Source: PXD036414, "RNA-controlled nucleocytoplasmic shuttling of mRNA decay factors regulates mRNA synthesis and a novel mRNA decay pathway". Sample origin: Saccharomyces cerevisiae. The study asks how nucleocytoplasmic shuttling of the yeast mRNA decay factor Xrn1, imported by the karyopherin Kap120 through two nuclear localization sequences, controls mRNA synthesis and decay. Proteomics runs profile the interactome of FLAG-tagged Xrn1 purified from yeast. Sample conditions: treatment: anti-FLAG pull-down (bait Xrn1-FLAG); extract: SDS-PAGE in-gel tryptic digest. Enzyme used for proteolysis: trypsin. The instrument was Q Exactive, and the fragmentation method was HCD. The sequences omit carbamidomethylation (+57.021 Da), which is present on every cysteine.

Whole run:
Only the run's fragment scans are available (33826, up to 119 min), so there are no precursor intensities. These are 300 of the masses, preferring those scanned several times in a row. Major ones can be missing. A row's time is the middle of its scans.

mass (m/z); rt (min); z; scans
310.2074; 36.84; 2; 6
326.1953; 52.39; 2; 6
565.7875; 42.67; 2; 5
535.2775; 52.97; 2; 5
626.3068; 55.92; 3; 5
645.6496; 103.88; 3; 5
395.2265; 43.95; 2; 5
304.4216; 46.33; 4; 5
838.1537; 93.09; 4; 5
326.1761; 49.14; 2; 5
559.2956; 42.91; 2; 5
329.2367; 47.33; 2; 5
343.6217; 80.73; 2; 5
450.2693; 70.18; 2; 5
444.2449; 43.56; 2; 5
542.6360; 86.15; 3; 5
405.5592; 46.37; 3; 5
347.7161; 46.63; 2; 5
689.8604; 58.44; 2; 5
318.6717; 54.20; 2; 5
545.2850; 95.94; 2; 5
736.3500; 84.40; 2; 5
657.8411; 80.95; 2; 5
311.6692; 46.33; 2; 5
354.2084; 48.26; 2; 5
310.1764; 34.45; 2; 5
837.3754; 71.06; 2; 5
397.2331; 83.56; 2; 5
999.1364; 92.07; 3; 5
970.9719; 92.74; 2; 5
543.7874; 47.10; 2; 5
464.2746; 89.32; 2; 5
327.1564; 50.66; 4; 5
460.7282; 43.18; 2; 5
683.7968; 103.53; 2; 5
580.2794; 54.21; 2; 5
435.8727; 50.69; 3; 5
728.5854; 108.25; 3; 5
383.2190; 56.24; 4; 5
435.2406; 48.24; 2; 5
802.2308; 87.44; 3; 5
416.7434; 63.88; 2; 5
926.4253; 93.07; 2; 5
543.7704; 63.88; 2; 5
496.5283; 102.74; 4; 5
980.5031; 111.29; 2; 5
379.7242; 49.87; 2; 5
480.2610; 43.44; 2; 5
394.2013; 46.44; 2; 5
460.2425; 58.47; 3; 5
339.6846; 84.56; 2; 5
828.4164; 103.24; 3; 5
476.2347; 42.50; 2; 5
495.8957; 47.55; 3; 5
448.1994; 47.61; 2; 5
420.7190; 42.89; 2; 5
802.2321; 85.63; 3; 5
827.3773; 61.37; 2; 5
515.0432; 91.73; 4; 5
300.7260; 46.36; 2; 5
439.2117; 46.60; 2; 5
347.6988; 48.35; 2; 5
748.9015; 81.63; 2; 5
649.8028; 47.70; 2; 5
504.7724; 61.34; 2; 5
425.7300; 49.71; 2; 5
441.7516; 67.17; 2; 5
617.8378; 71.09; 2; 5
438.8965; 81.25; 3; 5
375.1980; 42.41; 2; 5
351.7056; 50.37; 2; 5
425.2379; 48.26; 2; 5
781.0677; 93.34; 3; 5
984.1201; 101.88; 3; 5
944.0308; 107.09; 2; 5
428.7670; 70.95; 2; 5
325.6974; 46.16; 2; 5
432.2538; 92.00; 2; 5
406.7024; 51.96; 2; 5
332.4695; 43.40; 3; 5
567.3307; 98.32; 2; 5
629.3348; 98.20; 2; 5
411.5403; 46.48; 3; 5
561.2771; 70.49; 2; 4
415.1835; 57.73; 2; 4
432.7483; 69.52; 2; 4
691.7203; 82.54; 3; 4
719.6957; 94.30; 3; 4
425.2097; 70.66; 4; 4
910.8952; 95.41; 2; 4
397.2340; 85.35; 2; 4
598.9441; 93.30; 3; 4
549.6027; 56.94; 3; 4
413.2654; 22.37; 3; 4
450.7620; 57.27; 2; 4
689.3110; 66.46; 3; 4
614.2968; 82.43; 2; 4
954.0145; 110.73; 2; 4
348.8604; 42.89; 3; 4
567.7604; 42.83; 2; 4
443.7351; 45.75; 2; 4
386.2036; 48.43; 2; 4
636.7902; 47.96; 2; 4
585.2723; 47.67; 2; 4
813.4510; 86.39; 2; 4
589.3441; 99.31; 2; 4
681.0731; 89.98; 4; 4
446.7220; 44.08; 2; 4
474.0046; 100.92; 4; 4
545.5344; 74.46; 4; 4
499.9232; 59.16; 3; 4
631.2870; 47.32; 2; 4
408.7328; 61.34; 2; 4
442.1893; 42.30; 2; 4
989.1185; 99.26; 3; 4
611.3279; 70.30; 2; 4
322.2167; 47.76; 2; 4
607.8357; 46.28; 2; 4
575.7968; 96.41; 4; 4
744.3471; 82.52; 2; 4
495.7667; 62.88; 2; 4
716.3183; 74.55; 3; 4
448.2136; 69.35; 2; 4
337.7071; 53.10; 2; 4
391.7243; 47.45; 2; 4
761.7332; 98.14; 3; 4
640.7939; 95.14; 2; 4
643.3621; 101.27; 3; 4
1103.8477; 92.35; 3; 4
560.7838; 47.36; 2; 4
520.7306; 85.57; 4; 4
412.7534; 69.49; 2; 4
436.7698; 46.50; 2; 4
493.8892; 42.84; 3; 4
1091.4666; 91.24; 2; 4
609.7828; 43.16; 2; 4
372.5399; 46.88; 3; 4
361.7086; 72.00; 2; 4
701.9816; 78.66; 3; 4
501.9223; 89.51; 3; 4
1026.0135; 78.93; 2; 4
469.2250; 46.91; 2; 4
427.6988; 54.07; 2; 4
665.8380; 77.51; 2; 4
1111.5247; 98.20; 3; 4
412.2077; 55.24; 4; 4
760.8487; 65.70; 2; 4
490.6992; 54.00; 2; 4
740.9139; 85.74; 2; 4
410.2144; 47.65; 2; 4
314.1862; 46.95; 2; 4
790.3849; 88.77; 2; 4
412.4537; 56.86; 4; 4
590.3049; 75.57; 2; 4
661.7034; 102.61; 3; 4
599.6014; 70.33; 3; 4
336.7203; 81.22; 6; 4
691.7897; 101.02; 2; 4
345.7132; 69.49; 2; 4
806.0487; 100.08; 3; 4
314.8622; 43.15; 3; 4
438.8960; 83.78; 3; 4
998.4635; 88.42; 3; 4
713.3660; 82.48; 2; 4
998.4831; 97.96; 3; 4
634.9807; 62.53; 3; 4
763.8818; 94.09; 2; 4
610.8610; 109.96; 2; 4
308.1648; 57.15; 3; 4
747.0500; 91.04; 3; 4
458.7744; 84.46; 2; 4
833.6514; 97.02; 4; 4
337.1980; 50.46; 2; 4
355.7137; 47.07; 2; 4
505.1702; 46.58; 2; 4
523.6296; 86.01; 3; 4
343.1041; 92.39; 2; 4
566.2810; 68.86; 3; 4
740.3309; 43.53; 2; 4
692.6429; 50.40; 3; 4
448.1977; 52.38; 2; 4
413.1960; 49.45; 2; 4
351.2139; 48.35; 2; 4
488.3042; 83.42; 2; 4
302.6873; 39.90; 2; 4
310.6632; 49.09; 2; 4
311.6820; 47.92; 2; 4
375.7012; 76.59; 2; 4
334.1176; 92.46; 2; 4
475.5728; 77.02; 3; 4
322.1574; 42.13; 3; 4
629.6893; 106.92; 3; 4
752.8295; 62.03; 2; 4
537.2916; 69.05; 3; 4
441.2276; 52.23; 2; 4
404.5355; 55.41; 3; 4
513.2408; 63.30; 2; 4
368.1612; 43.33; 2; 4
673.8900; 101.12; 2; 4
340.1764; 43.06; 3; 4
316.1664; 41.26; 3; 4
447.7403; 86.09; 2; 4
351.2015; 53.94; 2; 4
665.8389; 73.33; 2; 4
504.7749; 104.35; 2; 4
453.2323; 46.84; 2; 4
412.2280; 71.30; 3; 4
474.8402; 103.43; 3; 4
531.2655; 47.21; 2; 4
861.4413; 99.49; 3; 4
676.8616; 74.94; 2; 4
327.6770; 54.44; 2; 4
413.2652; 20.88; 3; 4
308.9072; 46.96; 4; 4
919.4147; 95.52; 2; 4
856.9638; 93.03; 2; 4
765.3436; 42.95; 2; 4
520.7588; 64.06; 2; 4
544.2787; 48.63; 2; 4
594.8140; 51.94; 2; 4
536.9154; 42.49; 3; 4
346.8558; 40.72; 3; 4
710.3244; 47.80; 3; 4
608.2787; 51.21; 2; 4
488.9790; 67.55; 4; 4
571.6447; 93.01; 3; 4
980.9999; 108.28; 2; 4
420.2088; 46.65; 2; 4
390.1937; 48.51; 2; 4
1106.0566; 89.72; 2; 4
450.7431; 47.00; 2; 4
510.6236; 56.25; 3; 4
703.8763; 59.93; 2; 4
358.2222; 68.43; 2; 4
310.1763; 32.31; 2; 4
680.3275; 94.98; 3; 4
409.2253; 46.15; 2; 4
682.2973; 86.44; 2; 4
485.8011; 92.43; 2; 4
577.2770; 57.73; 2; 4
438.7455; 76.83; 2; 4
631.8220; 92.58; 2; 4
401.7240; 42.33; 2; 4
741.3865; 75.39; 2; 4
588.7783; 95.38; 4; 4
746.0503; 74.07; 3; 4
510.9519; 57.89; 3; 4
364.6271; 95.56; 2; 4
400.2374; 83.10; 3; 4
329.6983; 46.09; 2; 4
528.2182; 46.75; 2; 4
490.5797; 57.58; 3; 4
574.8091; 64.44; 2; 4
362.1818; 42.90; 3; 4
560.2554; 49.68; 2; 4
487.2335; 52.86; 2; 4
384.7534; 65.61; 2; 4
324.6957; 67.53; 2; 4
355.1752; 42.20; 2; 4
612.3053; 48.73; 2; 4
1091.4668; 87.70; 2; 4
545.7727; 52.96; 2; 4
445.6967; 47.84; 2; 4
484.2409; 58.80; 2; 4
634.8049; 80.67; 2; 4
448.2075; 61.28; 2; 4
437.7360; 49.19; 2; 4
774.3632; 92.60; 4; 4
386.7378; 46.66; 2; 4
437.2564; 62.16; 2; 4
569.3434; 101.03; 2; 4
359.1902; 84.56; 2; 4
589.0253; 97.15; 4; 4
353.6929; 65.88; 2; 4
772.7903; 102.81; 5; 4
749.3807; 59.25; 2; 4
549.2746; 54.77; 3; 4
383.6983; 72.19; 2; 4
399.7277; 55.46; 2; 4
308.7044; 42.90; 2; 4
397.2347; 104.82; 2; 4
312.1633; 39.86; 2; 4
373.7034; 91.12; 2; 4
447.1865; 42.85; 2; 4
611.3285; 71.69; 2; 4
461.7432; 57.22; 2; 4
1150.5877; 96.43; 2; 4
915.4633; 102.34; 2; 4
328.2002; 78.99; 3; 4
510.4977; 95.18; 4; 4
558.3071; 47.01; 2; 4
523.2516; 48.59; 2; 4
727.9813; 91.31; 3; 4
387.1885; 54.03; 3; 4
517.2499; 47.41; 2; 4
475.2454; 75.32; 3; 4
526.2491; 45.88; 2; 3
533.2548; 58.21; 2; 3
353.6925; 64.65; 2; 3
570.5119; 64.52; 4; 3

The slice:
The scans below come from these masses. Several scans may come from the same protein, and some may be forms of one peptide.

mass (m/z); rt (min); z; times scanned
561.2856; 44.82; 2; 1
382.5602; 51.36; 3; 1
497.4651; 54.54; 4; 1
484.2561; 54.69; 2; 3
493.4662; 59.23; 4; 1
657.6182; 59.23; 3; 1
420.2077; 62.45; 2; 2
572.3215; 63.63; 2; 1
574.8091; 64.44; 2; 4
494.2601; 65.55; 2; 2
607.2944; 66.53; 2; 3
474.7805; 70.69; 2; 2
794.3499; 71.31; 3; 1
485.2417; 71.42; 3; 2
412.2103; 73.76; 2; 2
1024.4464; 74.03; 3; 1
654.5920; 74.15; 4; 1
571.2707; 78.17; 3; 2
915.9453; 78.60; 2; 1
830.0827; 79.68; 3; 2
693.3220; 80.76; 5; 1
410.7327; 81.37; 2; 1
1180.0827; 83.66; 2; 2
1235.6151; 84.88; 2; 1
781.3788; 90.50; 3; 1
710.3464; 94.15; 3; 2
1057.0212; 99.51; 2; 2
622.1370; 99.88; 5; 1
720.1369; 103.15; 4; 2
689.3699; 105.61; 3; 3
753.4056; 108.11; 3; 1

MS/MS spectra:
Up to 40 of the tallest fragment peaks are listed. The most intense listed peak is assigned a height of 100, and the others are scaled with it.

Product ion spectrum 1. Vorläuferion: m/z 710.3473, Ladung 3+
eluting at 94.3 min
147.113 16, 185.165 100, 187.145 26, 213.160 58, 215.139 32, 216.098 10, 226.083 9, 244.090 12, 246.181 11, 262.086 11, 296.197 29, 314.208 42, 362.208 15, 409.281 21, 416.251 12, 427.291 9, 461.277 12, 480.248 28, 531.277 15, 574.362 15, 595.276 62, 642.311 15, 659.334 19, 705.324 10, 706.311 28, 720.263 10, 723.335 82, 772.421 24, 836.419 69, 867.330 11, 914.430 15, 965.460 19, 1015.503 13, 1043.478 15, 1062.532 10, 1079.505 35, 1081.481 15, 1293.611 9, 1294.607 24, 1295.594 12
Identified fragments: y1 147.113 | y2 246.181 | y4 480.248 | y5 595.276 | y6 723.335 | y7 836.419 | y8 965.460 | y9 1079.505 | y11 1294.607 | b2 213.160 | b3 314.208 | b4 427.291 | b5 574.362 | b11 1293.611 | y4-CH4SO 416.251 | y5-CH4SO 531.277 | y6-CH4SO 659.334 | y6-H2O 705.324 | y6-NH3 706.311 | y7-CH4SO 772.421 | y9-CH4SO 1015.503 | b3-H2O 296.197 | b4-H2O 409.281 | a2 185.165 | internal-IT-CO 187.145 | internal-IT 215.139 | internal-SQ 216.098 | internal-TC 262.086 | internal-TLF 362.208
Suggested sequence: VITLFTCSQNELQDSM(+15.99)VK
Assignment confidence: high
Source protein: Enhancer of mRNA-decapping protein 3 (EDC3, P39998)

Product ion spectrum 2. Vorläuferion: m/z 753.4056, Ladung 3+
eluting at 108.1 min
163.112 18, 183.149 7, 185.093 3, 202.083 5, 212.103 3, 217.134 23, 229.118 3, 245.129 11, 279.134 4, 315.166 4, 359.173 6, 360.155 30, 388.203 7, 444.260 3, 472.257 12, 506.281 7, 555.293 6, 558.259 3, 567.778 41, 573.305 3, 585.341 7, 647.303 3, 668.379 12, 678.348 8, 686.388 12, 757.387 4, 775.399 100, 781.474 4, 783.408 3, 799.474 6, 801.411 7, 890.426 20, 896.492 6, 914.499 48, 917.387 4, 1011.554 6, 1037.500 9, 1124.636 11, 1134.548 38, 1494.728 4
Identified fragments: y6 678.348 | y7 775.399 | y7++ 388.203 | y8 890.426 | y9 1037.500 | y10 1134.548 | y10++ 567.778 | b4 472.257 | b5 585.341 | b6 686.388 | b7 799.474 | b8 914.499 | b9 1011.554 | b10 1124.636 | y7-H2O 757.387 | b6-H2O 668.379 | b8-H2O 896.492 | a2 183.149 | a4 444.260 | internal-PS 185.093 | internal-PN 212.103 | internal-PF-CO 217.134 | internal-ID 229.118 | internal-PF 245.129 | internal-PNF 359.173 | internal-PFD 360.155 | internal-PPSFE 558.259 | internal-PNFLT 573.305
Suggested sequence: IPNFLTIDPIPFDPPSFEAK
Assignment confidence: fairly high
Source protein: RNA polymerase-associated protein LEO1 (LEO1, P38439)

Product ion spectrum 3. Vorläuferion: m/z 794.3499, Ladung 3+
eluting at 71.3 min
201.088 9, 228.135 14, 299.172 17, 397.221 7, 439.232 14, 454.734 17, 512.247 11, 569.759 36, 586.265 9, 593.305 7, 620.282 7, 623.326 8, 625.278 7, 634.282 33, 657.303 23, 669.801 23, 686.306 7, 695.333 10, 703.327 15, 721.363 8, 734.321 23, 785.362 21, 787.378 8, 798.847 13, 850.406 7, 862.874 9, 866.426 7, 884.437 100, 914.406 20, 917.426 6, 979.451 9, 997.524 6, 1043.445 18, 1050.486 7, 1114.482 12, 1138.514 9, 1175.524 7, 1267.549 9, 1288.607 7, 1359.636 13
Identified fragments: y3 439.232 | y4 586.265 | y5 657.303 | y6 785.362 | y7 914.406 | y8 1043.445 | y9 1114.482 | b5 623.326 | b7++ 397.221 | b8++ 454.734 | b9++ 512.247 | b10 1138.514 | b10++ 569.759 | b11 1267.549 | b11++ 634.282 | b12++ 669.801 | b13++ 734.321 | b14++ 798.847 | b15++ 862.874 | y5-CH4SO 593.305 | y6-CH4SO 721.363 | y7-CH4SO 850.406 | y8-CH4SO 979.451 | y9-CH4SO 1050.486 | b11-H2O++ 625.278 | internal-EA 201.088
Suggested sequence: HRESLGLDDDEAEEQAM(+15.99)YTR
Assignment confidence: high
Source protein: RNA polymerase-associated protein LEO1 (LEO1, P38439)
Likely co-fragmented peptide: VQALEEANNDLENK [z=2] - b2 228.135 | b3 299.172 | y10 1175.524 | y11 1288.607 | y12 1359.636

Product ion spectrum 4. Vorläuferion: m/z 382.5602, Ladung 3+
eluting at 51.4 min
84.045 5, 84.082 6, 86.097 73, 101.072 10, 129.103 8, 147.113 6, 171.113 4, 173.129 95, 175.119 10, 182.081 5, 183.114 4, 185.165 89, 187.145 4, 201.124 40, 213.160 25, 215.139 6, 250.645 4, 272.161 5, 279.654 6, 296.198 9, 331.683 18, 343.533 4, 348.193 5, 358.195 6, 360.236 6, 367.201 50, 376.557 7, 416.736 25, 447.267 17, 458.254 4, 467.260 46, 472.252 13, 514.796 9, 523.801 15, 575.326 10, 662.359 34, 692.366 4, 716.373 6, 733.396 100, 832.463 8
Identified fragments: y1 175.119 | y3 360.236 | y4 447.267 | y5 575.326 | y6 662.359 | y6++ 331.683 | y7 733.396 | y7++ 367.201 | y8 832.463 | y8++ 416.736 | y9++ 467.260 | y10++ 523.801 | b2 213.160 | y5-NH3++ 279.654 | y7-NH3 716.373 | y7-H2O++ 358.195 | y9-H2O++ 458.254 | y10-H2O++ 514.796 | b3-H2O 296.198 | a2 185.165 | parent-H2O+++ 376.557 | internal-VA 171.113 | internal-TV-CO 173.129 | internal-TV-H2O 183.114 | internal-LT-CO 187.145 | internal-TV 201.124 | internal-LT 215.139 | internal-TVA 272.161 | immonium Q-NH3 84.045 | immonium K-NH3 84.082 | immonium L/I 86.097 | immonium Q 101.072
Suggested sequence: VLTVASQSGKR
Assignment confidence: high
Source protein: Enhancer of mRNA-decapping protein 3 (EDC3, P39998)

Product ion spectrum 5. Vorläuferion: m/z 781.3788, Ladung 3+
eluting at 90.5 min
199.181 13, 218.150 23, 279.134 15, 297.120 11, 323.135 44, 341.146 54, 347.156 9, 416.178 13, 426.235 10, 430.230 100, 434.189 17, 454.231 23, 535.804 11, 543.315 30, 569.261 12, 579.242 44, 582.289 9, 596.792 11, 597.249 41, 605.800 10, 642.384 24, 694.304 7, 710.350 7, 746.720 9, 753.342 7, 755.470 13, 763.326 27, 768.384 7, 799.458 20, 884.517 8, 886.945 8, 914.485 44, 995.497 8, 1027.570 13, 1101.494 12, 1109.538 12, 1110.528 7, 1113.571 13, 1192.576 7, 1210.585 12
Identified fragments: y2 218.150 | y4 430.230 | y5 543.315 | y6 642.384 | y7 755.470 | y8 884.517 | y10 1113.571 | b3 341.146 | b4 454.231 | b5 582.289 | b6 710.350 | b9 1101.494 | b3-H2O 323.135 | a4 426.235
Suggested sequence: (-17.03)-QTQLQQNNYQNDELVIPDAK
Assignment confidence: high
Source protein: Enhancer of mRNA-decapping protein 3 (EDC3, P39998)

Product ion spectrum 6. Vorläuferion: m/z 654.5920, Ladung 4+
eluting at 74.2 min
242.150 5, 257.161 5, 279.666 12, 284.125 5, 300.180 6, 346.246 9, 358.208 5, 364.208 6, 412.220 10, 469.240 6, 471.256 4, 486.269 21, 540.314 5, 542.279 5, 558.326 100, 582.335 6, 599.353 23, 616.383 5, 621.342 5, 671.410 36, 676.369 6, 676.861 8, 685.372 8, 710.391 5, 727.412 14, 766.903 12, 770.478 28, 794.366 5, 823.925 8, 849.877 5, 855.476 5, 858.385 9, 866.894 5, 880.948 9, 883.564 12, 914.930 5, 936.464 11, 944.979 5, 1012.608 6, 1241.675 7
Identified fragments: y3 346.246 | y5 558.326 | y5++ 279.666 | y6 671.410 | y7 770.478 | y8 883.564 | y9 1012.608 | y11 1241.675 | y11++ 621.342 | y12++ 685.372 | y13++ 766.903 | y14++ 823.925 | y15++ 880.948 | y16++ 944.979 | b2 257.161 | b3 358.208 | b4 486.269 | b5 599.353 | b5++ 300.180 | b6 727.412 | b6++ 364.208 | b7 855.476 | b9++ 542.279 | b14++ 866.894 | y5-H2O 540.314 | y12-H2O++ 676.369 | y12-NH3++ 676.861 | y16-NH3++ 936.464 | b4-NH3 469.240 | b6-NH3 710.391 | b14-NH3++ 858.385 | b15-NH3++ 914.930 | internal-QL 242.150 | internal-PDA 284.125 | internal-PDAK 412.220 | internal-QTQL 471.256
Suggested sequence: KQTQLQQNNYQNDELVIPDAKK
Assignment confidence: high
Source protein: Enhancer of mRNA-decapping protein 3 (EDC3, P39998)

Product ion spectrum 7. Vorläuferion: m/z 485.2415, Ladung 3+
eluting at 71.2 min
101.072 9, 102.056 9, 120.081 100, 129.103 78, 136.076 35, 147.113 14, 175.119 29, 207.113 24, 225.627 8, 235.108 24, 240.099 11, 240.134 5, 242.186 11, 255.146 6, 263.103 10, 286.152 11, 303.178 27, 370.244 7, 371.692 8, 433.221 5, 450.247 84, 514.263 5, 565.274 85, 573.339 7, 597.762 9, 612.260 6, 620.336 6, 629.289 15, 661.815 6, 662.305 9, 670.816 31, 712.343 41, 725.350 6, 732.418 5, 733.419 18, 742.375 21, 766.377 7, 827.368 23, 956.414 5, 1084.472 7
Identified fragments: y1 175.119 | y2 303.178 | y3 450.247 | y3++ 225.627 | y4 565.274 | y5 712.343 | y6 827.368 | y7 956.414 | y8 1084.472 | y10++ 670.816 | b2 242.186 | b3 370.244 | b6 742.375 | b6++ 371.692 | y2-NH3 286.152 | y3-NH3 433.221 | y9-H2O++ 597.762 | y10-H2O++ 661.815 | y10-NH3++ 662.305 | b6-NH3 725.350 | internal-DF-CO 235.108 | internal-DF 263.103 | internal-KQQE 514.263 | immonium Q 101.072 | immonium E 102.056 | immonium F 120.081
Suggested sequence: IKQQEDFDFQR
Assignment confidence: high
Source protein: Enhancer of mRNA-decapping protein 3 (EDC3, P39998)

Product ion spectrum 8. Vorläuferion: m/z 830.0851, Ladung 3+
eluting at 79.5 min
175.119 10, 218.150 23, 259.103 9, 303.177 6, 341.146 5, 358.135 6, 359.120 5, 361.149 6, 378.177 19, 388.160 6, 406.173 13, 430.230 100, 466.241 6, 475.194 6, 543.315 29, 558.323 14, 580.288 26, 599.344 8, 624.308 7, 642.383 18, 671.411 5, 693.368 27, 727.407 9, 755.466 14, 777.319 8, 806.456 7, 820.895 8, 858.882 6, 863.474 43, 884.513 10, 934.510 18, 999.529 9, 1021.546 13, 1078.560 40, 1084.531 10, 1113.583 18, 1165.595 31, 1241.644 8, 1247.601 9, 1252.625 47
Identified fragments: y2 218.150 | y4 430.230 | y5 543.315 | y6 642.383 | y7 755.466 | y8 884.513 | y9 999.529 | y10 1113.583 | y11 1241.644 | b5 599.344 | b6 727.407 | b9 1084.531 | b10 1247.601 | b10++ 624.308 | b14-NH3++ 858.882 | internal-QN(+0.98)N 358.135 | internal-NDE 359.120 | internal-NYQ 406.173
Suggested sequence: KQTQLQQN(+0.98)NYQNDELVIPDAK
Assignment confidence: low
Could also be: KQTQLQQNN(+0.98)YQNDELVIPDAK (very low); KQTQLQQ(+0.98)NNYQNDELVIPDAK (very low)
Positional isomers that this scan does not fully resolve.
Source protein: Enhancer of mRNA-decapping protein 3 (EDC3, P39998)

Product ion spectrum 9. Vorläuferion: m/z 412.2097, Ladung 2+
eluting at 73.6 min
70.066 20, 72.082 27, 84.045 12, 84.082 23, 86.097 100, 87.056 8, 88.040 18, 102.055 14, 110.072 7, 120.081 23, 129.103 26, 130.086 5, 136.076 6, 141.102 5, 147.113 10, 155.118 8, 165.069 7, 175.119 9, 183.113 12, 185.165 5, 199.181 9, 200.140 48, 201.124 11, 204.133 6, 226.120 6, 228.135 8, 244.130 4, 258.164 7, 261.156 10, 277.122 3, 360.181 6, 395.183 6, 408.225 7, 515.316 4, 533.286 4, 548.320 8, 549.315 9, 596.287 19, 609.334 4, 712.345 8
Identified fragments: y1 147.113 | y2 261.156 | y3 408.225 | y5 596.287 | b2 228.135 | y1-H2O 129.103 | y1-NH3 130.086 | y2-NH3 244.130 | a1 87.056 | a2 200.140 | immonium K-NH3 84.082 | immonium L/I 86.097 | immonium F 120.081
Suggested sequence: NLGMFNK
Assignment confidence: high
Source protein: Enhancer of mRNA-decapping protein 3 (EDC3, P39998)

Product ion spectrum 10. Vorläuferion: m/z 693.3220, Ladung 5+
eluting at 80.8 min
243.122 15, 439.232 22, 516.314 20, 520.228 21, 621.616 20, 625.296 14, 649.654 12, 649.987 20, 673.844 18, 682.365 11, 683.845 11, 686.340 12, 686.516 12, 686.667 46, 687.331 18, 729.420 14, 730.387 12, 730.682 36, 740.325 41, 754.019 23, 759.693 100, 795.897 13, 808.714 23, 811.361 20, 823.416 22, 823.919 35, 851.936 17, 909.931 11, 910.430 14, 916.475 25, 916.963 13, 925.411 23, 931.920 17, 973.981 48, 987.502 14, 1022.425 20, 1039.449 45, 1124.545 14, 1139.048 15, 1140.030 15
Identified fragments: y4 516.314 | y6 729.420 | y8 987.502 | y11++ 682.365 | y14++ 851.936 | y15++ 916.475 | y16++ 973.981 | y16+++ 649.654 | y18+++ 730.682 | y19++ 1139.048 | y19+++ 759.693 | y20+++ 808.714 | b3 439.232 | b5 625.296 | b6 740.325 | b7 811.361 | b8 925.411 | b9 1039.449 | b9++ 520.228 | y11-NH3++ 673.844 | b9-NH3 1022.425 | y16+++ iso1 649.987
Suggested sequence: KFYGEDANNFSDQDETTHTFKEENVELVR
Assignment confidence: high
Source protein: RNA polymerase-associated protein LEO1 (LEO1, P38439)

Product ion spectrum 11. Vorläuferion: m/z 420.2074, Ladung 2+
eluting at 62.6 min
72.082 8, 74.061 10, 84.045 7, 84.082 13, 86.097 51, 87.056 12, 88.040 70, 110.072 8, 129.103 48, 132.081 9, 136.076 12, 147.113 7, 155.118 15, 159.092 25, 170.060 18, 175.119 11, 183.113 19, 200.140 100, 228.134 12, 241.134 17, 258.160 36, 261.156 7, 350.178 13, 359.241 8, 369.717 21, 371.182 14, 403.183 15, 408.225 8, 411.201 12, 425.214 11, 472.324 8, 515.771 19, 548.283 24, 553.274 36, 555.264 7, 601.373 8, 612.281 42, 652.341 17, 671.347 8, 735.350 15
Compared with scan 9, this peptide measures about 16.00 Da heavier. Recurring here: that scan's b2, y1, y2 and y3. Shifted by that mass: scan 9's y5 to 612.281.
Identified fragments: y1 147.113 | y2 261.156 | y3 408.225 | y4 555.264 | y5 612.281 | b2 228.134 | y1-H2O 129.103 | y5-CH4SO 548.283 | a1 87.056 | a2 200.140 | parent-H2O++ 411.201 | immonium K-NH3 84.082 | immonium L/I 86.097
Suggested sequence: NLGM(+15.99)FNK
Assignment confidence: high
Source protein: Enhancer of mRNA-decapping protein 3 (EDC3, P39998)

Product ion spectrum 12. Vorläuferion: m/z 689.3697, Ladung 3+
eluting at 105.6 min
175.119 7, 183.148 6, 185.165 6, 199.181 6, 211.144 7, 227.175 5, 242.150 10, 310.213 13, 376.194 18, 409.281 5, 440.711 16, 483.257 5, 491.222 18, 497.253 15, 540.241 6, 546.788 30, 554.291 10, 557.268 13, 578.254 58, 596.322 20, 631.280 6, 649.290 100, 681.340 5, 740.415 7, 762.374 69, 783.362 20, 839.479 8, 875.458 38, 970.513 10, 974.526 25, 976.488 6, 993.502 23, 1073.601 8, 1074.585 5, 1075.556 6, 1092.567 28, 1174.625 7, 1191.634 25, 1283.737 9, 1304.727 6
Identified fragments: y1 175.119 | y3 376.194 | y4 491.222 | y5 578.254 | y6 649.290 | y7 762.374 | y8 875.458 | y9 974.526 | y10 1073.601 | y12 1283.737 | b2 242.150 | b5 557.268 | b7 783.362 | b9 993.502 | b10 1092.567 | b11 1191.634 | b12 1304.727 | y6-H2O 631.280 | b5-NH3 540.241 | internal-PL-CO 183.148 | internal-IL-CO 199.181 | internal-PL 211.144 | internal-IL 227.175 | internal-PLV 310.213 | internal-PLVV 409.281
Suggested sequence: LQNSNPEPLVVILASDSNR
Assignment confidence: high
Source protein: Enhancer of mRNA-decapping protein 3 (EDC3, P39998)

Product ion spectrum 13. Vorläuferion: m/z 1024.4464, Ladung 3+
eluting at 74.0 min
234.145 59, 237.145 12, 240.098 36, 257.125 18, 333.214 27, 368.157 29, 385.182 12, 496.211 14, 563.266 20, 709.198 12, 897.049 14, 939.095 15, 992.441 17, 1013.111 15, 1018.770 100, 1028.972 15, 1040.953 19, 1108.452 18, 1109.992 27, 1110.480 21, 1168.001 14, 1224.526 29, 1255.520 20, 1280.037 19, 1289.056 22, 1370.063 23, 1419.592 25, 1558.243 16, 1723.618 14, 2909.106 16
Identified fragments: y2 234.145 | y3 333.214 | y5 563.266 | y8 992.441 | y18++ 1109.992 | y20++ 1224.526 | b2 240.098 | b3 368.157 | b4 496.211 | b22++ 1370.063 | b23++ 1419.592 | y21-NH3++ 1280.037 | parent-NH3+++ 1018.770 | internal-QQ 257.125 | internal-QQQ 385.182
Suggested sequence: (-17.03)-QQQQQNDYNQNRGEHIDWQDDDVSK
Assignment confidence: fairly high
Source protein: Enhancer of mRNA-decapping protein 3 (EDC3, P39998)

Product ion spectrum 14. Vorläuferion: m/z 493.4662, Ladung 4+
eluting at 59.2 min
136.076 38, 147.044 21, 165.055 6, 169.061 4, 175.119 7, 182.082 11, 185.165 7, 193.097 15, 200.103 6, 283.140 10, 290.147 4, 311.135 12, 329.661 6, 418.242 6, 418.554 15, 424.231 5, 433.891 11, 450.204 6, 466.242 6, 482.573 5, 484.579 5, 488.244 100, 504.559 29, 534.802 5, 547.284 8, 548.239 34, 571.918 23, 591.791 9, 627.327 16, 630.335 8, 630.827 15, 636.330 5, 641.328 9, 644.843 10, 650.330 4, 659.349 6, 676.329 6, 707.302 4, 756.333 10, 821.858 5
Identified fragments: y1 175.119 | y2 290.147 | y3 418.242 | y4 547.284 | y5 676.329 | y10+++ 450.204 | y11++ 756.333 | y11+++ 504.559 | y12++ 821.858 | y12+++ 548.239 | y13+++ 571.918 | y5-H2O++ 329.661 | b2-H2O 169.061 | b4-H2O 311.135 | internal-GAA 200.103 | immonium Y 136.076
Suggested sequence: EGAAMYREEEEEEKDR
Assignment confidence: high
Source protein: RNA polymerase-associated protein LEO1 (LEO1, P38439)

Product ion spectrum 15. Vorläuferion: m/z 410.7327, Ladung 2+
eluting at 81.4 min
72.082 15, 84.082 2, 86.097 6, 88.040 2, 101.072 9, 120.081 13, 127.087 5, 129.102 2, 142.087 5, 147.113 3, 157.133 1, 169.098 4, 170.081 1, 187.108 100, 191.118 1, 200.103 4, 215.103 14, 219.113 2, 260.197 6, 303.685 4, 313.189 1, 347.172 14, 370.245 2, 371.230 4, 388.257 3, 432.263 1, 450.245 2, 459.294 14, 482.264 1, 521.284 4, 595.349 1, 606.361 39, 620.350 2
Identified fragments: y1 147.113 | y2 260.197 | y3 388.257 | y4 459.294 | y5 606.361 | y5++ 303.685 | b2 215.103 | y1-H2O 129.102 | y3-H2O 370.245 | y3-NH3 371.230 | a1 88.040 | a2 187.108 | internal-FA-CO 191.118 | internal-AQ 200.103 | internal-FA 219.113 | internal-AQL 313.189 | internal-FAQ 347.172 | immonium V 72.082 | immonium K-NH3 84.082 | immonium L/I 86.097 | immonium Q 101.072 | immonium F 120.081
Suggested sequence: DVFAQLK
Assignment confidence: high
Source protein: Enhancer of mRNA-decapping protein 3 (EDC3, P39998)

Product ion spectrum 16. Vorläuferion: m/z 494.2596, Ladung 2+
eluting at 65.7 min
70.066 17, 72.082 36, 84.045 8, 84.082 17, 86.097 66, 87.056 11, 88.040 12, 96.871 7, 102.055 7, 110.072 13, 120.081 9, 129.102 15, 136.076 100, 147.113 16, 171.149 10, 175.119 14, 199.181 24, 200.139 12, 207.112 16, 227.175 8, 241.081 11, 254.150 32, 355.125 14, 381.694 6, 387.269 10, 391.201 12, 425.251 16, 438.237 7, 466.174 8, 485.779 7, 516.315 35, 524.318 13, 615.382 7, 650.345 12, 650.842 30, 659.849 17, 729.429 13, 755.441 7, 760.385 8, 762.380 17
Identified fragments: y1 175.119 | y3 387.269 | y4 516.315 | y5 615.382 | y6 729.429 | b2-H2O 241.081 | b3-H2O 355.125 | a1 102.055 | immonium V 72.082 | immonium E-H2O 84.045 | immonium L/I 86.097 | immonium N 87.056
Suggested sequence: EENVELVR
Assignment confidence: high
Source protein: RNA polymerase-associated protein LEO1 (LEO1, P38439)

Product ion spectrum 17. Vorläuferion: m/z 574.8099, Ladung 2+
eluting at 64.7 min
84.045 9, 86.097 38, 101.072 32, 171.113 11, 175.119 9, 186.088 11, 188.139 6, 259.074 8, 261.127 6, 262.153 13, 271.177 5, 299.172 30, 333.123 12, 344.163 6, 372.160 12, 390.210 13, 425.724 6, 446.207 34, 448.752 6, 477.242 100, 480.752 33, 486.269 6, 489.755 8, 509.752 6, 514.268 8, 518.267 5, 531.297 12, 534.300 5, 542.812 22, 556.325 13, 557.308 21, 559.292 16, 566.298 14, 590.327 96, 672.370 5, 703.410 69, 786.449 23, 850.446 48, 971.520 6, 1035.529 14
Identified fragments: y1 175.119 | y2 262.153 | y3 390.210 | y4 477.242 | y5 590.327 | y6 703.410 | y7 850.446 | y7++ 425.724 | y8++ 489.755 | y9 1035.529 | y9++ 518.267 | b2 171.113 | b3 299.172 | b4 446.207 | b5 559.292 | b6 672.370 | y7-CH4SO 786.449 | y8-H2O++ 480.752 | y9-CH4SO++ 486.269 | y9-NH3++ 509.752 | a3 271.177 | a5 531.297 | parent-CH4SO++ 542.812 | parent-NH3++ 566.298 | internal-GQ 186.088 | internal-M(+15.99)I 261.127 | internal-GQM(+15.99) 333.123 | immonium Q-NH3 84.045 | immonium L/I 86.097 | immonium Q 101.072
Suggested sequence: LGQM(+15.99)IISQSR
Assignment confidence: high
Source protein: Enhancer of mRNA-decapping protein 3 (EDC3, P39998)

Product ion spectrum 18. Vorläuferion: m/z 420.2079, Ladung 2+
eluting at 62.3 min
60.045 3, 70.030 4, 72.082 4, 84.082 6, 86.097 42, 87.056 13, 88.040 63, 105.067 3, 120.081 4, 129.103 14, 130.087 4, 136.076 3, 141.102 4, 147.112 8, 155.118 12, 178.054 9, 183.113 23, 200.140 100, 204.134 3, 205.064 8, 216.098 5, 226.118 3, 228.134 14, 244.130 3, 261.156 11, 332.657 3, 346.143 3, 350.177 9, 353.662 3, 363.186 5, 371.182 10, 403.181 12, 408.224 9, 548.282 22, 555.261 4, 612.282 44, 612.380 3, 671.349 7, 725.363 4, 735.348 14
The same precursor as scan 11 and at about the same time. The peaks in common include that scan's b2, y1, y2, y3, y4 and y5.
Identified fragments: y1 147.112 | y2 261.156 | y3 408.224 | y4 555.261 | y5 612.282 | y6 725.363 | y6++ 363.186 | b2 228.134 | y1-H2O 129.103 | y1-NH3 130.087 | y2-NH3 244.130 | y5-CH4SO 548.282 | a1 87.056 | a2 200.140 | internal-GM(+15.99) 205.064 | immonium K-NH3 84.082 | immonium L/I 86.097 | immonium F 120.081
Suggested sequence: NLGM(+15.99)FNK
Assignment confidence: high
Source protein: Enhancer of mRNA-decapping protein 3 (EDC3, P39998)

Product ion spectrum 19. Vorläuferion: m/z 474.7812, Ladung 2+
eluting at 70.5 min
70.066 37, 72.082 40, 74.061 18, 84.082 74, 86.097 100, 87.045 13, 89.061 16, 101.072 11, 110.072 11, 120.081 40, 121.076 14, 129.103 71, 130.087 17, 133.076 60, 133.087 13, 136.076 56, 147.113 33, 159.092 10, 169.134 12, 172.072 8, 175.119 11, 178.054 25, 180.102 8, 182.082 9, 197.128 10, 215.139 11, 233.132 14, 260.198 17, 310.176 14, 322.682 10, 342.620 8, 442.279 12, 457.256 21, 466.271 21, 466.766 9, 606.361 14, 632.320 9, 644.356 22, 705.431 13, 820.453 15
Relative to scan 15, this peptide measures about 128.10 Da heavier. Recurring here: that scan's y1, y2 and y5.
Identified fragments: y1 147.113 | y2 260.198 | y5 606.361 | y6 705.431 | y7 820.453 | y1-H2O 129.103 | y1-NH3 130.087 | parent-NH3++ 466.271 | immonium V 72.082 | immonium K-NH3 84.082 | immonium L/I 86.097 | immonium Q 101.072 | immonium F 120.081
Suggested sequence: KDVFAQLK
Assignment confidence: high
Source protein: Enhancer of mRNA-decapping protein 3 (EDC3, P39998)

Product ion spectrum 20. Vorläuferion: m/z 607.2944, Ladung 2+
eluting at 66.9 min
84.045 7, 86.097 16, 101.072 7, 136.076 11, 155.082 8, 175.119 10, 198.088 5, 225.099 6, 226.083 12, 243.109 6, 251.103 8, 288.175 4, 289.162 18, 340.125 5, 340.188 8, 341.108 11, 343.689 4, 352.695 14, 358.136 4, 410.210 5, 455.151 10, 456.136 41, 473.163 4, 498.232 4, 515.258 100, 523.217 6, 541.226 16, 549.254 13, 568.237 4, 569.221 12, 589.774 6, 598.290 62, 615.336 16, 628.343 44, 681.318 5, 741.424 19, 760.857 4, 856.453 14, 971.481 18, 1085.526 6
Identified fragments: y1 175.119 | y2 289.162 | y4 515.258 | y5 628.343 | y6 741.424 | y7 856.453 | y8 971.481 | y9 1085.526 | b2 243.109 | b3 358.136 | b4 473.163 | y4-NH3 498.232 | b2-H2O 225.099 | b2-NH3 226.083 | b3-H2O 340.125 | b3-NH3 341.108 | b4-H2O 455.151 | b4-NH3 456.136 | b5-H2O 568.237 | b5-NH3 569.221 | b6-H2O 681.318 | a1 101.072 | parent-H2O++ 598.290 | internal-LPE 340.188 | immonium E-H2O 84.045 | immonium L/I 86.097
Suggested sequence: QNDDILPENR
Assignment confidence: high
Source protein: Enhancer of mRNA-decapping protein 3 (EDC3, P39998)

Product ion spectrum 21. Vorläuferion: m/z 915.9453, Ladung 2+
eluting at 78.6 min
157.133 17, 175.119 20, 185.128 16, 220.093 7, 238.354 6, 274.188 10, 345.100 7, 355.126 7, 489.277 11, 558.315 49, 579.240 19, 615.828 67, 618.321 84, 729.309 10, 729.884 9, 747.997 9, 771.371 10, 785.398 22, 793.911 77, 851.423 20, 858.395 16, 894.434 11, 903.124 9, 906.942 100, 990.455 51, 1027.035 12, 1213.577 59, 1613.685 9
Identified fragments: y1 175.119 | y2 274.188 | y4 489.277 | y5 618.321 | y9++ 558.315 | y10++ 615.828 | y12++ 729.884 | y13++ 793.911 | y14++ 851.423 | b10 1213.577 | y13-NH3++ 785.398 | b3-H2O 355.126 | parent-H2O++ 906.942
Suggested sequence: EDQLDDRLIDENTVR
Assignment confidence: high
Source protein: RNA polymerase-associated protein LEO1 (LEO1, P38439)

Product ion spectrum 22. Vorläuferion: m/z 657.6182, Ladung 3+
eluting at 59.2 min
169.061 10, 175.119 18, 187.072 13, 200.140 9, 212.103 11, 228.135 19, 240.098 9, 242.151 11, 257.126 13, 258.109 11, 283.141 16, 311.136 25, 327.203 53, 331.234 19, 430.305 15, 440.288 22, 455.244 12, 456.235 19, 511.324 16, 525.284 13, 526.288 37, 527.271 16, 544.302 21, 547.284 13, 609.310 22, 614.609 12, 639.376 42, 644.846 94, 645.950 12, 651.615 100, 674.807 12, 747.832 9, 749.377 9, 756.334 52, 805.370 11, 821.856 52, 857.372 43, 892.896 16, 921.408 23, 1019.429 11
Same neutral mass as scan 14, in a different charge state and at about the same time. The peaks in common include that scan's y1, y4, y11++ and y12++.
Identified fragments: y1 175.119 | y4 547.284 | y6 805.370 | y10++ 674.807 | y11++ 756.334 | y12++ 821.856 | y13++ 857.372 | y14++ 892.896 | y15++ 921.408 | y15+++ 614.609 | b2 187.072 | b3 258.109 | b2-H2O 169.061 | b3-H2O 240.098 | b4-H2O 311.136 | b9-H2O 1019.429 | parent-H2O+++ 651.615
Suggested sequence: EGAAMYREEEEEEKDR
Assignment confidence: high
Source protein: RNA polymerase-associated protein LEO1 (LEO1, P38439)

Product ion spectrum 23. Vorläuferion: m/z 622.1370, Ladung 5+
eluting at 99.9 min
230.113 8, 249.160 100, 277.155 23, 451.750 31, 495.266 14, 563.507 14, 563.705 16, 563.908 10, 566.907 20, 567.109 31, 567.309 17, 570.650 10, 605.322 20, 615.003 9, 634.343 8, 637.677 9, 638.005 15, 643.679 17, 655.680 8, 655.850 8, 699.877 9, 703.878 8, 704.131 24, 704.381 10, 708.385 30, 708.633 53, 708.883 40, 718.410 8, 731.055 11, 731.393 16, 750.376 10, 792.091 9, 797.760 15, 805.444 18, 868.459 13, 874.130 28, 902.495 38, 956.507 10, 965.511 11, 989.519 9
Identified fragments: y5 605.322 | y6 718.410 | y7 805.444 | y8 902.495 | y8++ 451.750 | y9 989.519 | y9++ 495.266 | y14++ 750.376 | y20+++ 731.055 | y22+++ 797.760 | y24+++ 874.130 | y26^5 566.907 | b2 277.155 | a2 249.160 | internal-TQ 230.113 | y26^5 iso1 567.109 | y26^5 iso2 567.309 | y20+++ iso1 731.393
Suggested sequence: YLPITQSLNITHLIHSATNSPSINDKTK
Assignment confidence: fairly high
Source protein: Enhancer of mRNA-decapping protein 3 (EDC3, P39998)

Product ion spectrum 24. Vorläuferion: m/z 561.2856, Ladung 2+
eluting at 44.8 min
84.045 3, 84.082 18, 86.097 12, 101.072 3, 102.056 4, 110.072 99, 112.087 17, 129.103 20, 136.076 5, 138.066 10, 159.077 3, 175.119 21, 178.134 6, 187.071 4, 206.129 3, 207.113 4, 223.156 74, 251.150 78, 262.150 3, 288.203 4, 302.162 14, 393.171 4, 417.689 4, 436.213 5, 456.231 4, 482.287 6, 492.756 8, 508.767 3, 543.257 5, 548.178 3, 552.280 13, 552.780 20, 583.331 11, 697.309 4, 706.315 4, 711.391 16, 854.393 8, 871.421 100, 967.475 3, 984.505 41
Identified fragments: y1 175.119 | y2 288.203 | y4 482.287 | y5 583.331 | y6 711.391 | y7 871.421 | y7++ 436.213 | y8 984.505 | y8++ 492.756 | b2 251.150 | b6 697.309 | b7++ 417.689 | y7-NH3 854.393 | y8-NH3 967.475 | b3-H2O 393.171 | a2 223.156 | parent-H2O++ 552.280 | internal-TG 159.077 | immonium Q-NH3 84.045 | immonium L/I 86.097 | immonium Q 101.072 | immonium H 110.072 | immonium R-NH3 112.087
Suggested sequence: HLCQTGHIR
Assignment confidence: high
Source protein: Enhancer of mRNA-decapping protein 3 (EDC3, P39998)

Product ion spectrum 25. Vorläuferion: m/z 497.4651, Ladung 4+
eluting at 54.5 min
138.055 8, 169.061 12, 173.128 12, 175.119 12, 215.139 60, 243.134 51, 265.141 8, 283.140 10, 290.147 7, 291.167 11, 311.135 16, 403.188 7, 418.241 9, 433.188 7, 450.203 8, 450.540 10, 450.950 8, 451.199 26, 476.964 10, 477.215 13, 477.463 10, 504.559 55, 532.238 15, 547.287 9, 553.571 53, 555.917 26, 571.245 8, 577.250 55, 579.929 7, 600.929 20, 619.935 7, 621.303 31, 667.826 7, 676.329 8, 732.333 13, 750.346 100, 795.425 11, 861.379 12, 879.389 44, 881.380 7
Against scan 14, this peptide measures about 16.00 Da heavier. Recurring here: that scan's y1, y2, y3, y4, y5, y10+++ and y11+++. Shifted by that mass, divided by the ion's charge: scan 14's y12+++ to 553.571, y13+++ to 577.250.
Identified fragments: y1 175.119 | y2 290.147 | y3 418.241 | y4 547.287 | y5 676.329 | y6++ 403.188 | y10+++ 450.203 | y11+++ 504.559 | y12+++ 553.571 | y13+++ 577.250 | y13++++ 433.188 | y14+++ 600.929 | y14++++ 450.950 | y15+++ 619.935 | y4-H2O++ 265.141 | b2-H2O 169.061 | b4-H2O 311.135 | y10+++ iso1 450.540
Suggested sequence: EGAAM(+15.99)YREEEEEEKDR
Assignment confidence: high
Source protein: RNA polymerase-associated protein LEO1 (LEO1, P38439)
Likely co-fragmented peptide: IEEGICSGK [z=2] - b2 243.134 | y3 291.167 | y4 451.199 | y6 621.303 | y7 750.346 | y8 879.389

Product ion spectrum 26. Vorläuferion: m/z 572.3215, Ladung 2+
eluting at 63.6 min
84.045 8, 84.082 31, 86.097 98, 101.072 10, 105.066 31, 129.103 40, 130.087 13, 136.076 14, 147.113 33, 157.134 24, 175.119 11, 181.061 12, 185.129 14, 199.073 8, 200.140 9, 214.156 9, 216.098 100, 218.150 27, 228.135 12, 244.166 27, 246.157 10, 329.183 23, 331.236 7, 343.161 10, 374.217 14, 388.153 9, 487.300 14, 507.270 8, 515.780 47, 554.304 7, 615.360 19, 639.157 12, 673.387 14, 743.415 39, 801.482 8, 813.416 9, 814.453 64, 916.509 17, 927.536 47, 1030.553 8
Identified fragments: y1 147.113 | y2 218.150 | y3 331.236 | y6 673.387 | y7 801.482 | y8 916.509 | y9 1030.553 | y9++ 515.780 | b2 228.135 | b3 343.161 | b7 813.416 | y1-H2O 129.103 | y1-NH3 130.087 | y9-NH3++ 507.270 | a2 200.140 | immonium Q-NH3 84.045 | immonium K-NH3 84.082 | immonium L/I 86.097 | immonium Q 101.072
Suggested sequence: INDKDQVLAK
Assignment confidence: high
Source protein: Enhancer of mRNA-decapping protein 3 (EDC3, P39998)

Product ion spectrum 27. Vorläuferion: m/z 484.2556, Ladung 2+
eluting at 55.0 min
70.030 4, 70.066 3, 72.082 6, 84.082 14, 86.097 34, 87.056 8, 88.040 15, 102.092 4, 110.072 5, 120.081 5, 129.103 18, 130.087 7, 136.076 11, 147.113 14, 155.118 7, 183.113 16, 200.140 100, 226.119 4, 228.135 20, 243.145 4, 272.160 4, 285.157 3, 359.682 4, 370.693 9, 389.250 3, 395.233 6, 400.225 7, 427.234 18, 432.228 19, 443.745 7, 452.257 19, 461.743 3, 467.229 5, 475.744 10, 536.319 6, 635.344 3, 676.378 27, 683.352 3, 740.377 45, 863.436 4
Against scan 18, the neutral mass is about 128.10 Da heavier. The peaks in common include that scan's b2 and y1. Shifted by that mass, divided by the ion's charge: that scan's y2 to 389.250 (y3 here), y3 to 536.319 (y4 here), y4 to 683.352 (y5 here), y5 to 740.377 (y6 here), y6++ to 427.234 (y7++ here).
Identified fragments: y1 147.113 | y3 389.250 | y4 536.319 | y5 683.352 | y6 740.377 | y6++ 370.693 | y7++ 427.234 | b2 228.135 | b3 285.157 | y1-H2O 129.103 | y1-NH3 130.087 | y6-CH4SO 676.378 | y7-CH4SO++ 395.233 | a1 87.056 | a2 200.140 | parent-CH4SO++ 452.257 | parent-NH3++ 475.744 | internal-NK 243.145 | immonium K-NH3 84.082 | immonium L/I 86.097 | immonium F 120.081
Suggested sequence: NLGM(+15.99)FNKK
Assignment confidence: high
Source protein: Enhancer of mRNA-decapping protein 3 (EDC3, P39998)

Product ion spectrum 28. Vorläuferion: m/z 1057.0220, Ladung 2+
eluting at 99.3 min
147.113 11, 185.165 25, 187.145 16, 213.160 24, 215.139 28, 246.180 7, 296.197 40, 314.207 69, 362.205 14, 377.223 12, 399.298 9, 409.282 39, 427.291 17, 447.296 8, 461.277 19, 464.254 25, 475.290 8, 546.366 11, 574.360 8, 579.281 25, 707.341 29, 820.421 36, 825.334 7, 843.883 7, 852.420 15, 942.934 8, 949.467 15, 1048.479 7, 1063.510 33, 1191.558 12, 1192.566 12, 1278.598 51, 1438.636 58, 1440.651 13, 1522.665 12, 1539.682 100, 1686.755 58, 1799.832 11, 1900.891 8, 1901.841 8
Relative to scan 1, the neutral mass is about 15.99 Da lighter. Shared peaks include scan 1's b2, b3, b4, b5, y1 and y2. Shifted by that mass: that scan's y4 to 464.254, y5 to 579.281, y6 to 707.341, y7 to 820.421, y8 to 949.467.
Identified fragments: y1 147.113 | y2 246.180 | y3 377.223 | y4 464.254 | y5 579.281 | y6 707.341 | y7 820.421 | y8 949.467 | y9 1063.510 | y10 1191.558 | y11 1278.598 | y12 1438.636 | y13 1539.682 | y14 1686.755 | y14++ 843.883 | y15 1799.832 | y16 1900.891 | b2 213.160 | b3 314.207 | b4 427.291 | b5 574.360 | y13-NH3 1522.665 | b3-H2O 296.197 | b4-H2O 409.282 | a2 185.165 | a4 399.298 | a5 546.366 | internal-IT-CO 187.145 | internal-IT 215.139 | internal-TLF 362.205 | internal-ITLF 475.290 | y10 iso1 1192.566
Suggested sequence: VITLFTCSQNELQDSMVK
Assignment confidence: high
Source protein: Enhancer of mRNA-decapping protein 3 (EDC3, P39998)

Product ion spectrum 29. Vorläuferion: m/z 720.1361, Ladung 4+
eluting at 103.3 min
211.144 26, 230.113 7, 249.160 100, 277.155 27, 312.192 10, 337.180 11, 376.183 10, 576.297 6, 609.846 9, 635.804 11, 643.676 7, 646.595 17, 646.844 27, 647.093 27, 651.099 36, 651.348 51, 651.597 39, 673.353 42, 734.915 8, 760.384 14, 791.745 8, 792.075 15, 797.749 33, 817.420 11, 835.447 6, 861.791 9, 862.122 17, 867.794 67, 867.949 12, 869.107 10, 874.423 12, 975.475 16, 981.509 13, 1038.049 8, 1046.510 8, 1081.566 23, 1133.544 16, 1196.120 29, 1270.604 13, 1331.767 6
Relative to scan 23, the neutral mass is about 229.13 Da lighter. Shared peaks include scan 23's b2. Shifted by that mass, divided by the ion's charge: scan 23's y5 to 376.183 (y3 here), y7 to 576.297 (y5 here), y8 to 673.353 (y6 here), y8++ to 337.180 (y6++ here), y9 to 760.384 (y7 here).
Identified fragments: y3 376.183 | y5 576.297 | y6 673.353 | y6++ 337.180 | y7 760.384 | y8 874.423 | y9 975.475 | y10 1046.510 | y11 1133.544 | y12 1270.604 | y12++ 635.804 | y15++ 817.420 | y16++ 867.949 | y18++ 981.509 | y19++ 1038.049 | y20++ 1081.566 | y22++ 1196.120 | y22+++ 797.749 | y23+++ 835.447 | y24+++ 867.794 | y24++++ 651.099 | b2 277.155 | a2 249.160 | internal-LP 211.144 | internal-TQ 230.113 | internal-PIT 312.192 | y24++++ iso1 651.348 | y24++++ iso2 651.597
Suggested sequence: YLPITQSLNITHLIHSATNSPSINDK
Assignment confidence: high
Source protein: Enhancer of mRNA-decapping protein 3 (EDC3, P39998)

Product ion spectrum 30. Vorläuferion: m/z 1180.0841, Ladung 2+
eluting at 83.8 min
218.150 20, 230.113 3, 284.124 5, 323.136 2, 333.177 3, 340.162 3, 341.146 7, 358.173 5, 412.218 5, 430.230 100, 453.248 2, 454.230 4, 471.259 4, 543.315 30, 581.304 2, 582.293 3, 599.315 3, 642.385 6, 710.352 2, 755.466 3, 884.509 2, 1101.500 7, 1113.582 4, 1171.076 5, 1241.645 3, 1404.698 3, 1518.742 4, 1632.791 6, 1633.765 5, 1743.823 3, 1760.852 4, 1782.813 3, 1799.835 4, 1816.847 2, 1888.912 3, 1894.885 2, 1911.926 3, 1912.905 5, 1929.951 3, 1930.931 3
Compared with scan 5, the neutral mass is about 17.04 Da heavier. Shared peaks include scan 5's y2, y4, y5, y6, y7, y8 and y10. Moved by the same mass: scan 5's b4 to 471.259, b5 to 599.315.
Identified fragments: y2 218.150 | y3 333.177 | y4 430.230 | y5 543.315 | y6 642.385 | y7 755.466 | y8 884.509 | y10 1113.582 | y11 1241.645 | y12 1404.698 | y13 1518.742 | y14 1632.791 | y15 1760.852 | y16 1888.912 | b2 230.113 | b3 358.173 | b4 471.259 | b5 599.315 | b15 1816.847 | b16 1929.951 | y4-H2O 412.218 | y15-NH3 1743.823 | b3-H2O 340.162 | b3-NH3 341.146 | b4-H2O 453.248 | b4-NH3 454.230 | b5-H2O 581.304 | b5-NH3 582.293 | b6-NH3 710.352 | b9-NH3 1101.500 | b15-NH3 1799.835 | b16-H2O 1911.926 | b16-NH3 1912.905 | parent-H2O++ 1171.076 | internal-PDA 284.124
Suggested sequence: QTQLQQNNYQNDELVIPDAK
Assignment confidence: high
Source protein: Enhancer of mRNA-decapping protein 3 (EDC3, P39998)

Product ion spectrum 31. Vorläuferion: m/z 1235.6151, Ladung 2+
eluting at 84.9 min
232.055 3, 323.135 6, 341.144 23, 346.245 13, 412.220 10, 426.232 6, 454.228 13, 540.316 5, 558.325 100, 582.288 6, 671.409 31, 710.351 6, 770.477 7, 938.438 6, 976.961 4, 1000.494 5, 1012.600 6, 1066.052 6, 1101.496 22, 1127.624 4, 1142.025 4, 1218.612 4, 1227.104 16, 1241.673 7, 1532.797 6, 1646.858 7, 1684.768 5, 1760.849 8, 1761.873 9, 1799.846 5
Compared with scan 5, this peptide measures about 128.10 Da heavier. The peaks in common include that scan's b3, b4, b5, b6 and b9. Shifted by that mass: that scan's y2 to 346.245 (y3 here), y4 to 558.325 (y5 here), y5 to 671.409 (y6 here), y6 to 770.477 (y7 here), y8 to 1012.600 (y9 here).
Identified fragments: y3 346.245 | y5 558.325 | y6 671.409 | y7 770.477 | y9 1012.600 | y10 1127.624 | y11 1241.673 | y13 1532.797 | y14 1646.858 | y15 1760.849 | b3 341.144 | b4 454.228 | b5 582.288 | b6 710.351 | b8 938.438 | b9 1101.496 | b15 1799.846 | y5-H2O 540.316 | y17-NH3++ 1000.494 | b3-H2O 323.135 | a4 426.232 | parent-NH3++ 1227.104 | internal-PDAK 412.220
Suggested sequence: (-17.03)-QTQLQQNNYQNDELVIPDAKK
Assignment confidence: high
Source protein: Enhancer of mRNA-decapping protein 3 (EDC3, P39998)

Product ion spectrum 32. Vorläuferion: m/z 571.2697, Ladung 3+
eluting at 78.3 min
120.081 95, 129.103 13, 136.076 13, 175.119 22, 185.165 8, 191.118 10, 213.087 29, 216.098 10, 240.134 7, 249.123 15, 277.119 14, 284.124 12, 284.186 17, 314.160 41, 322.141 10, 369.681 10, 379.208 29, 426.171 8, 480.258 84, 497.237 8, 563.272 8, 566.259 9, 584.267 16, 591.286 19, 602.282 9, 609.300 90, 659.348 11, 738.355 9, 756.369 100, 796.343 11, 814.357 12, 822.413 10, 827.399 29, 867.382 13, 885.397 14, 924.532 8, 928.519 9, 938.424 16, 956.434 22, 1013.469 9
Identified fragments: y1 175.119 | y3 379.208 | y4 480.258 | y5 609.300 | y6 756.369 | y7 827.399 | y9 1013.469 | b5 602.282 | b7 814.357 | b8 885.397 | b9 956.434 | y5-H2O 591.286 | y6-H2O 738.355 | y6-H2O++ 369.681 | b2-H2O 240.134 | b4-H2O 497.237 | b4-H2O++ 249.123 | b5-H2O 584.267 | b7-H2O 796.343 | b8-H2O 867.382 | b9-H2O 938.424 | internal-PD 213.087 | internal-FE 277.119 | internal-PDA 284.124 | immonium F 120.081
Suggested sequence: EKQESPDAAFETGFR
Assignment confidence: high
Source protein: RNA polymerase-associated protein LEO1 (LEO1, P38439)

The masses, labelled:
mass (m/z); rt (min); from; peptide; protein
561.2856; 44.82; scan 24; HLCQTGHIR; EDC3
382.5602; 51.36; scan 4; VLTVASQSGKR; EDC3
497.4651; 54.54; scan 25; EGAAM(+15.99)YREEEEEEKDR; LEO1
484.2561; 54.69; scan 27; NLGM(+15.99)FNKK; EDC3
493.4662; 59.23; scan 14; EGAAMYREEEEEEKDR; LEO1
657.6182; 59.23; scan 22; EGAAMYREEEEEEKDR; LEO1
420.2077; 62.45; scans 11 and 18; NLGM(+15.99)FNK; EDC3
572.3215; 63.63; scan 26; INDKDQVLAK; EDC3
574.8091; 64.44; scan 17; LGQM(+15.99)IISQSR; EDC3
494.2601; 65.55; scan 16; EENVELVR; LEO1
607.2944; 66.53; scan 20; QNDDILPENR; EDC3
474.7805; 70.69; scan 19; KDVFAQLK; EDC3
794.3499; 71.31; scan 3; HRESLGLDDDEAEEQAM(+15.99)YTR; LEO1
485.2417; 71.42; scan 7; IKQQEDFDFQR; EDC3
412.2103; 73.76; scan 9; NLGMFNK; EDC3
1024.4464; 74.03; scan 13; (-17.03)-QQQQQNDYNQNRGEHIDWQDDDVSK; EDC3
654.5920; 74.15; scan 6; KQTQLQQNNYQNDELVIPDAKK; EDC3
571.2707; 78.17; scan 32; EKQESPDAAFETGFR; LEO1
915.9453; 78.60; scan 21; EDQLDDRLIDENTVR; LEO1
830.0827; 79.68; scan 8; KQTQLQQN(+0.98)NYQNDELVIPDAK (site uncertain); EDC3
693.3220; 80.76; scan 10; KFYGEDANNFSDQDETTHTFKEENVELVR; LEO1
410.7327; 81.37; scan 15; DVFAQLK; EDC3
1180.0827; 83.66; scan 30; QTQLQQNNYQNDELVIPDAK; EDC3
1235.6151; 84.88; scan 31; (-17.03)-QTQLQQNNYQNDELVIPDAKK; EDC3
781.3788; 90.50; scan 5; (-17.03)-QTQLQQNNYQNDELVIPDAK; EDC3
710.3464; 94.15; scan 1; VITLFTCSQNELQDSM(+15.99)VK; EDC3
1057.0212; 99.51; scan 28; VITLFTCSQNELQDSMVK; EDC3
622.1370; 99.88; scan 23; YLPITQSLNITHLIHSATNSPSINDKTK; EDC3
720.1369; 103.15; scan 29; YLPITQSLNITHLIHSATNSPSINDK; EDC3
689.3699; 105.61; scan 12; LQNSNPEPLVVILASDSNR; EDC3
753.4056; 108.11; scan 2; IPNFLTIDPIPFDPPSFEAK; LEO1

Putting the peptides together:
- Scans 1, 4, 5, 6, 7, 8, 9, 11, 12, 13, 15, 17, 18, 19, 20, 23, 24, 26, 27, 28, 29, 30 and 31: 19 peptides of Enhancer of mRNA-decapping protein 3 (EDC3, P39998). These scans cover residues 59-69, 74-134, 141-162, 208-235, 239-258, 332-350 and 361-387 of its 551 residues.
- Scans 2, 3, 10, 14, 16, 21, 22, 25 and 32: 7 peptides of RNA polymerase-associated protein LEO1 (LEO1, P38439). These scans cover residues 102-150, 173-192, 204-218, 354-368 and 431-446 of its 464 residues.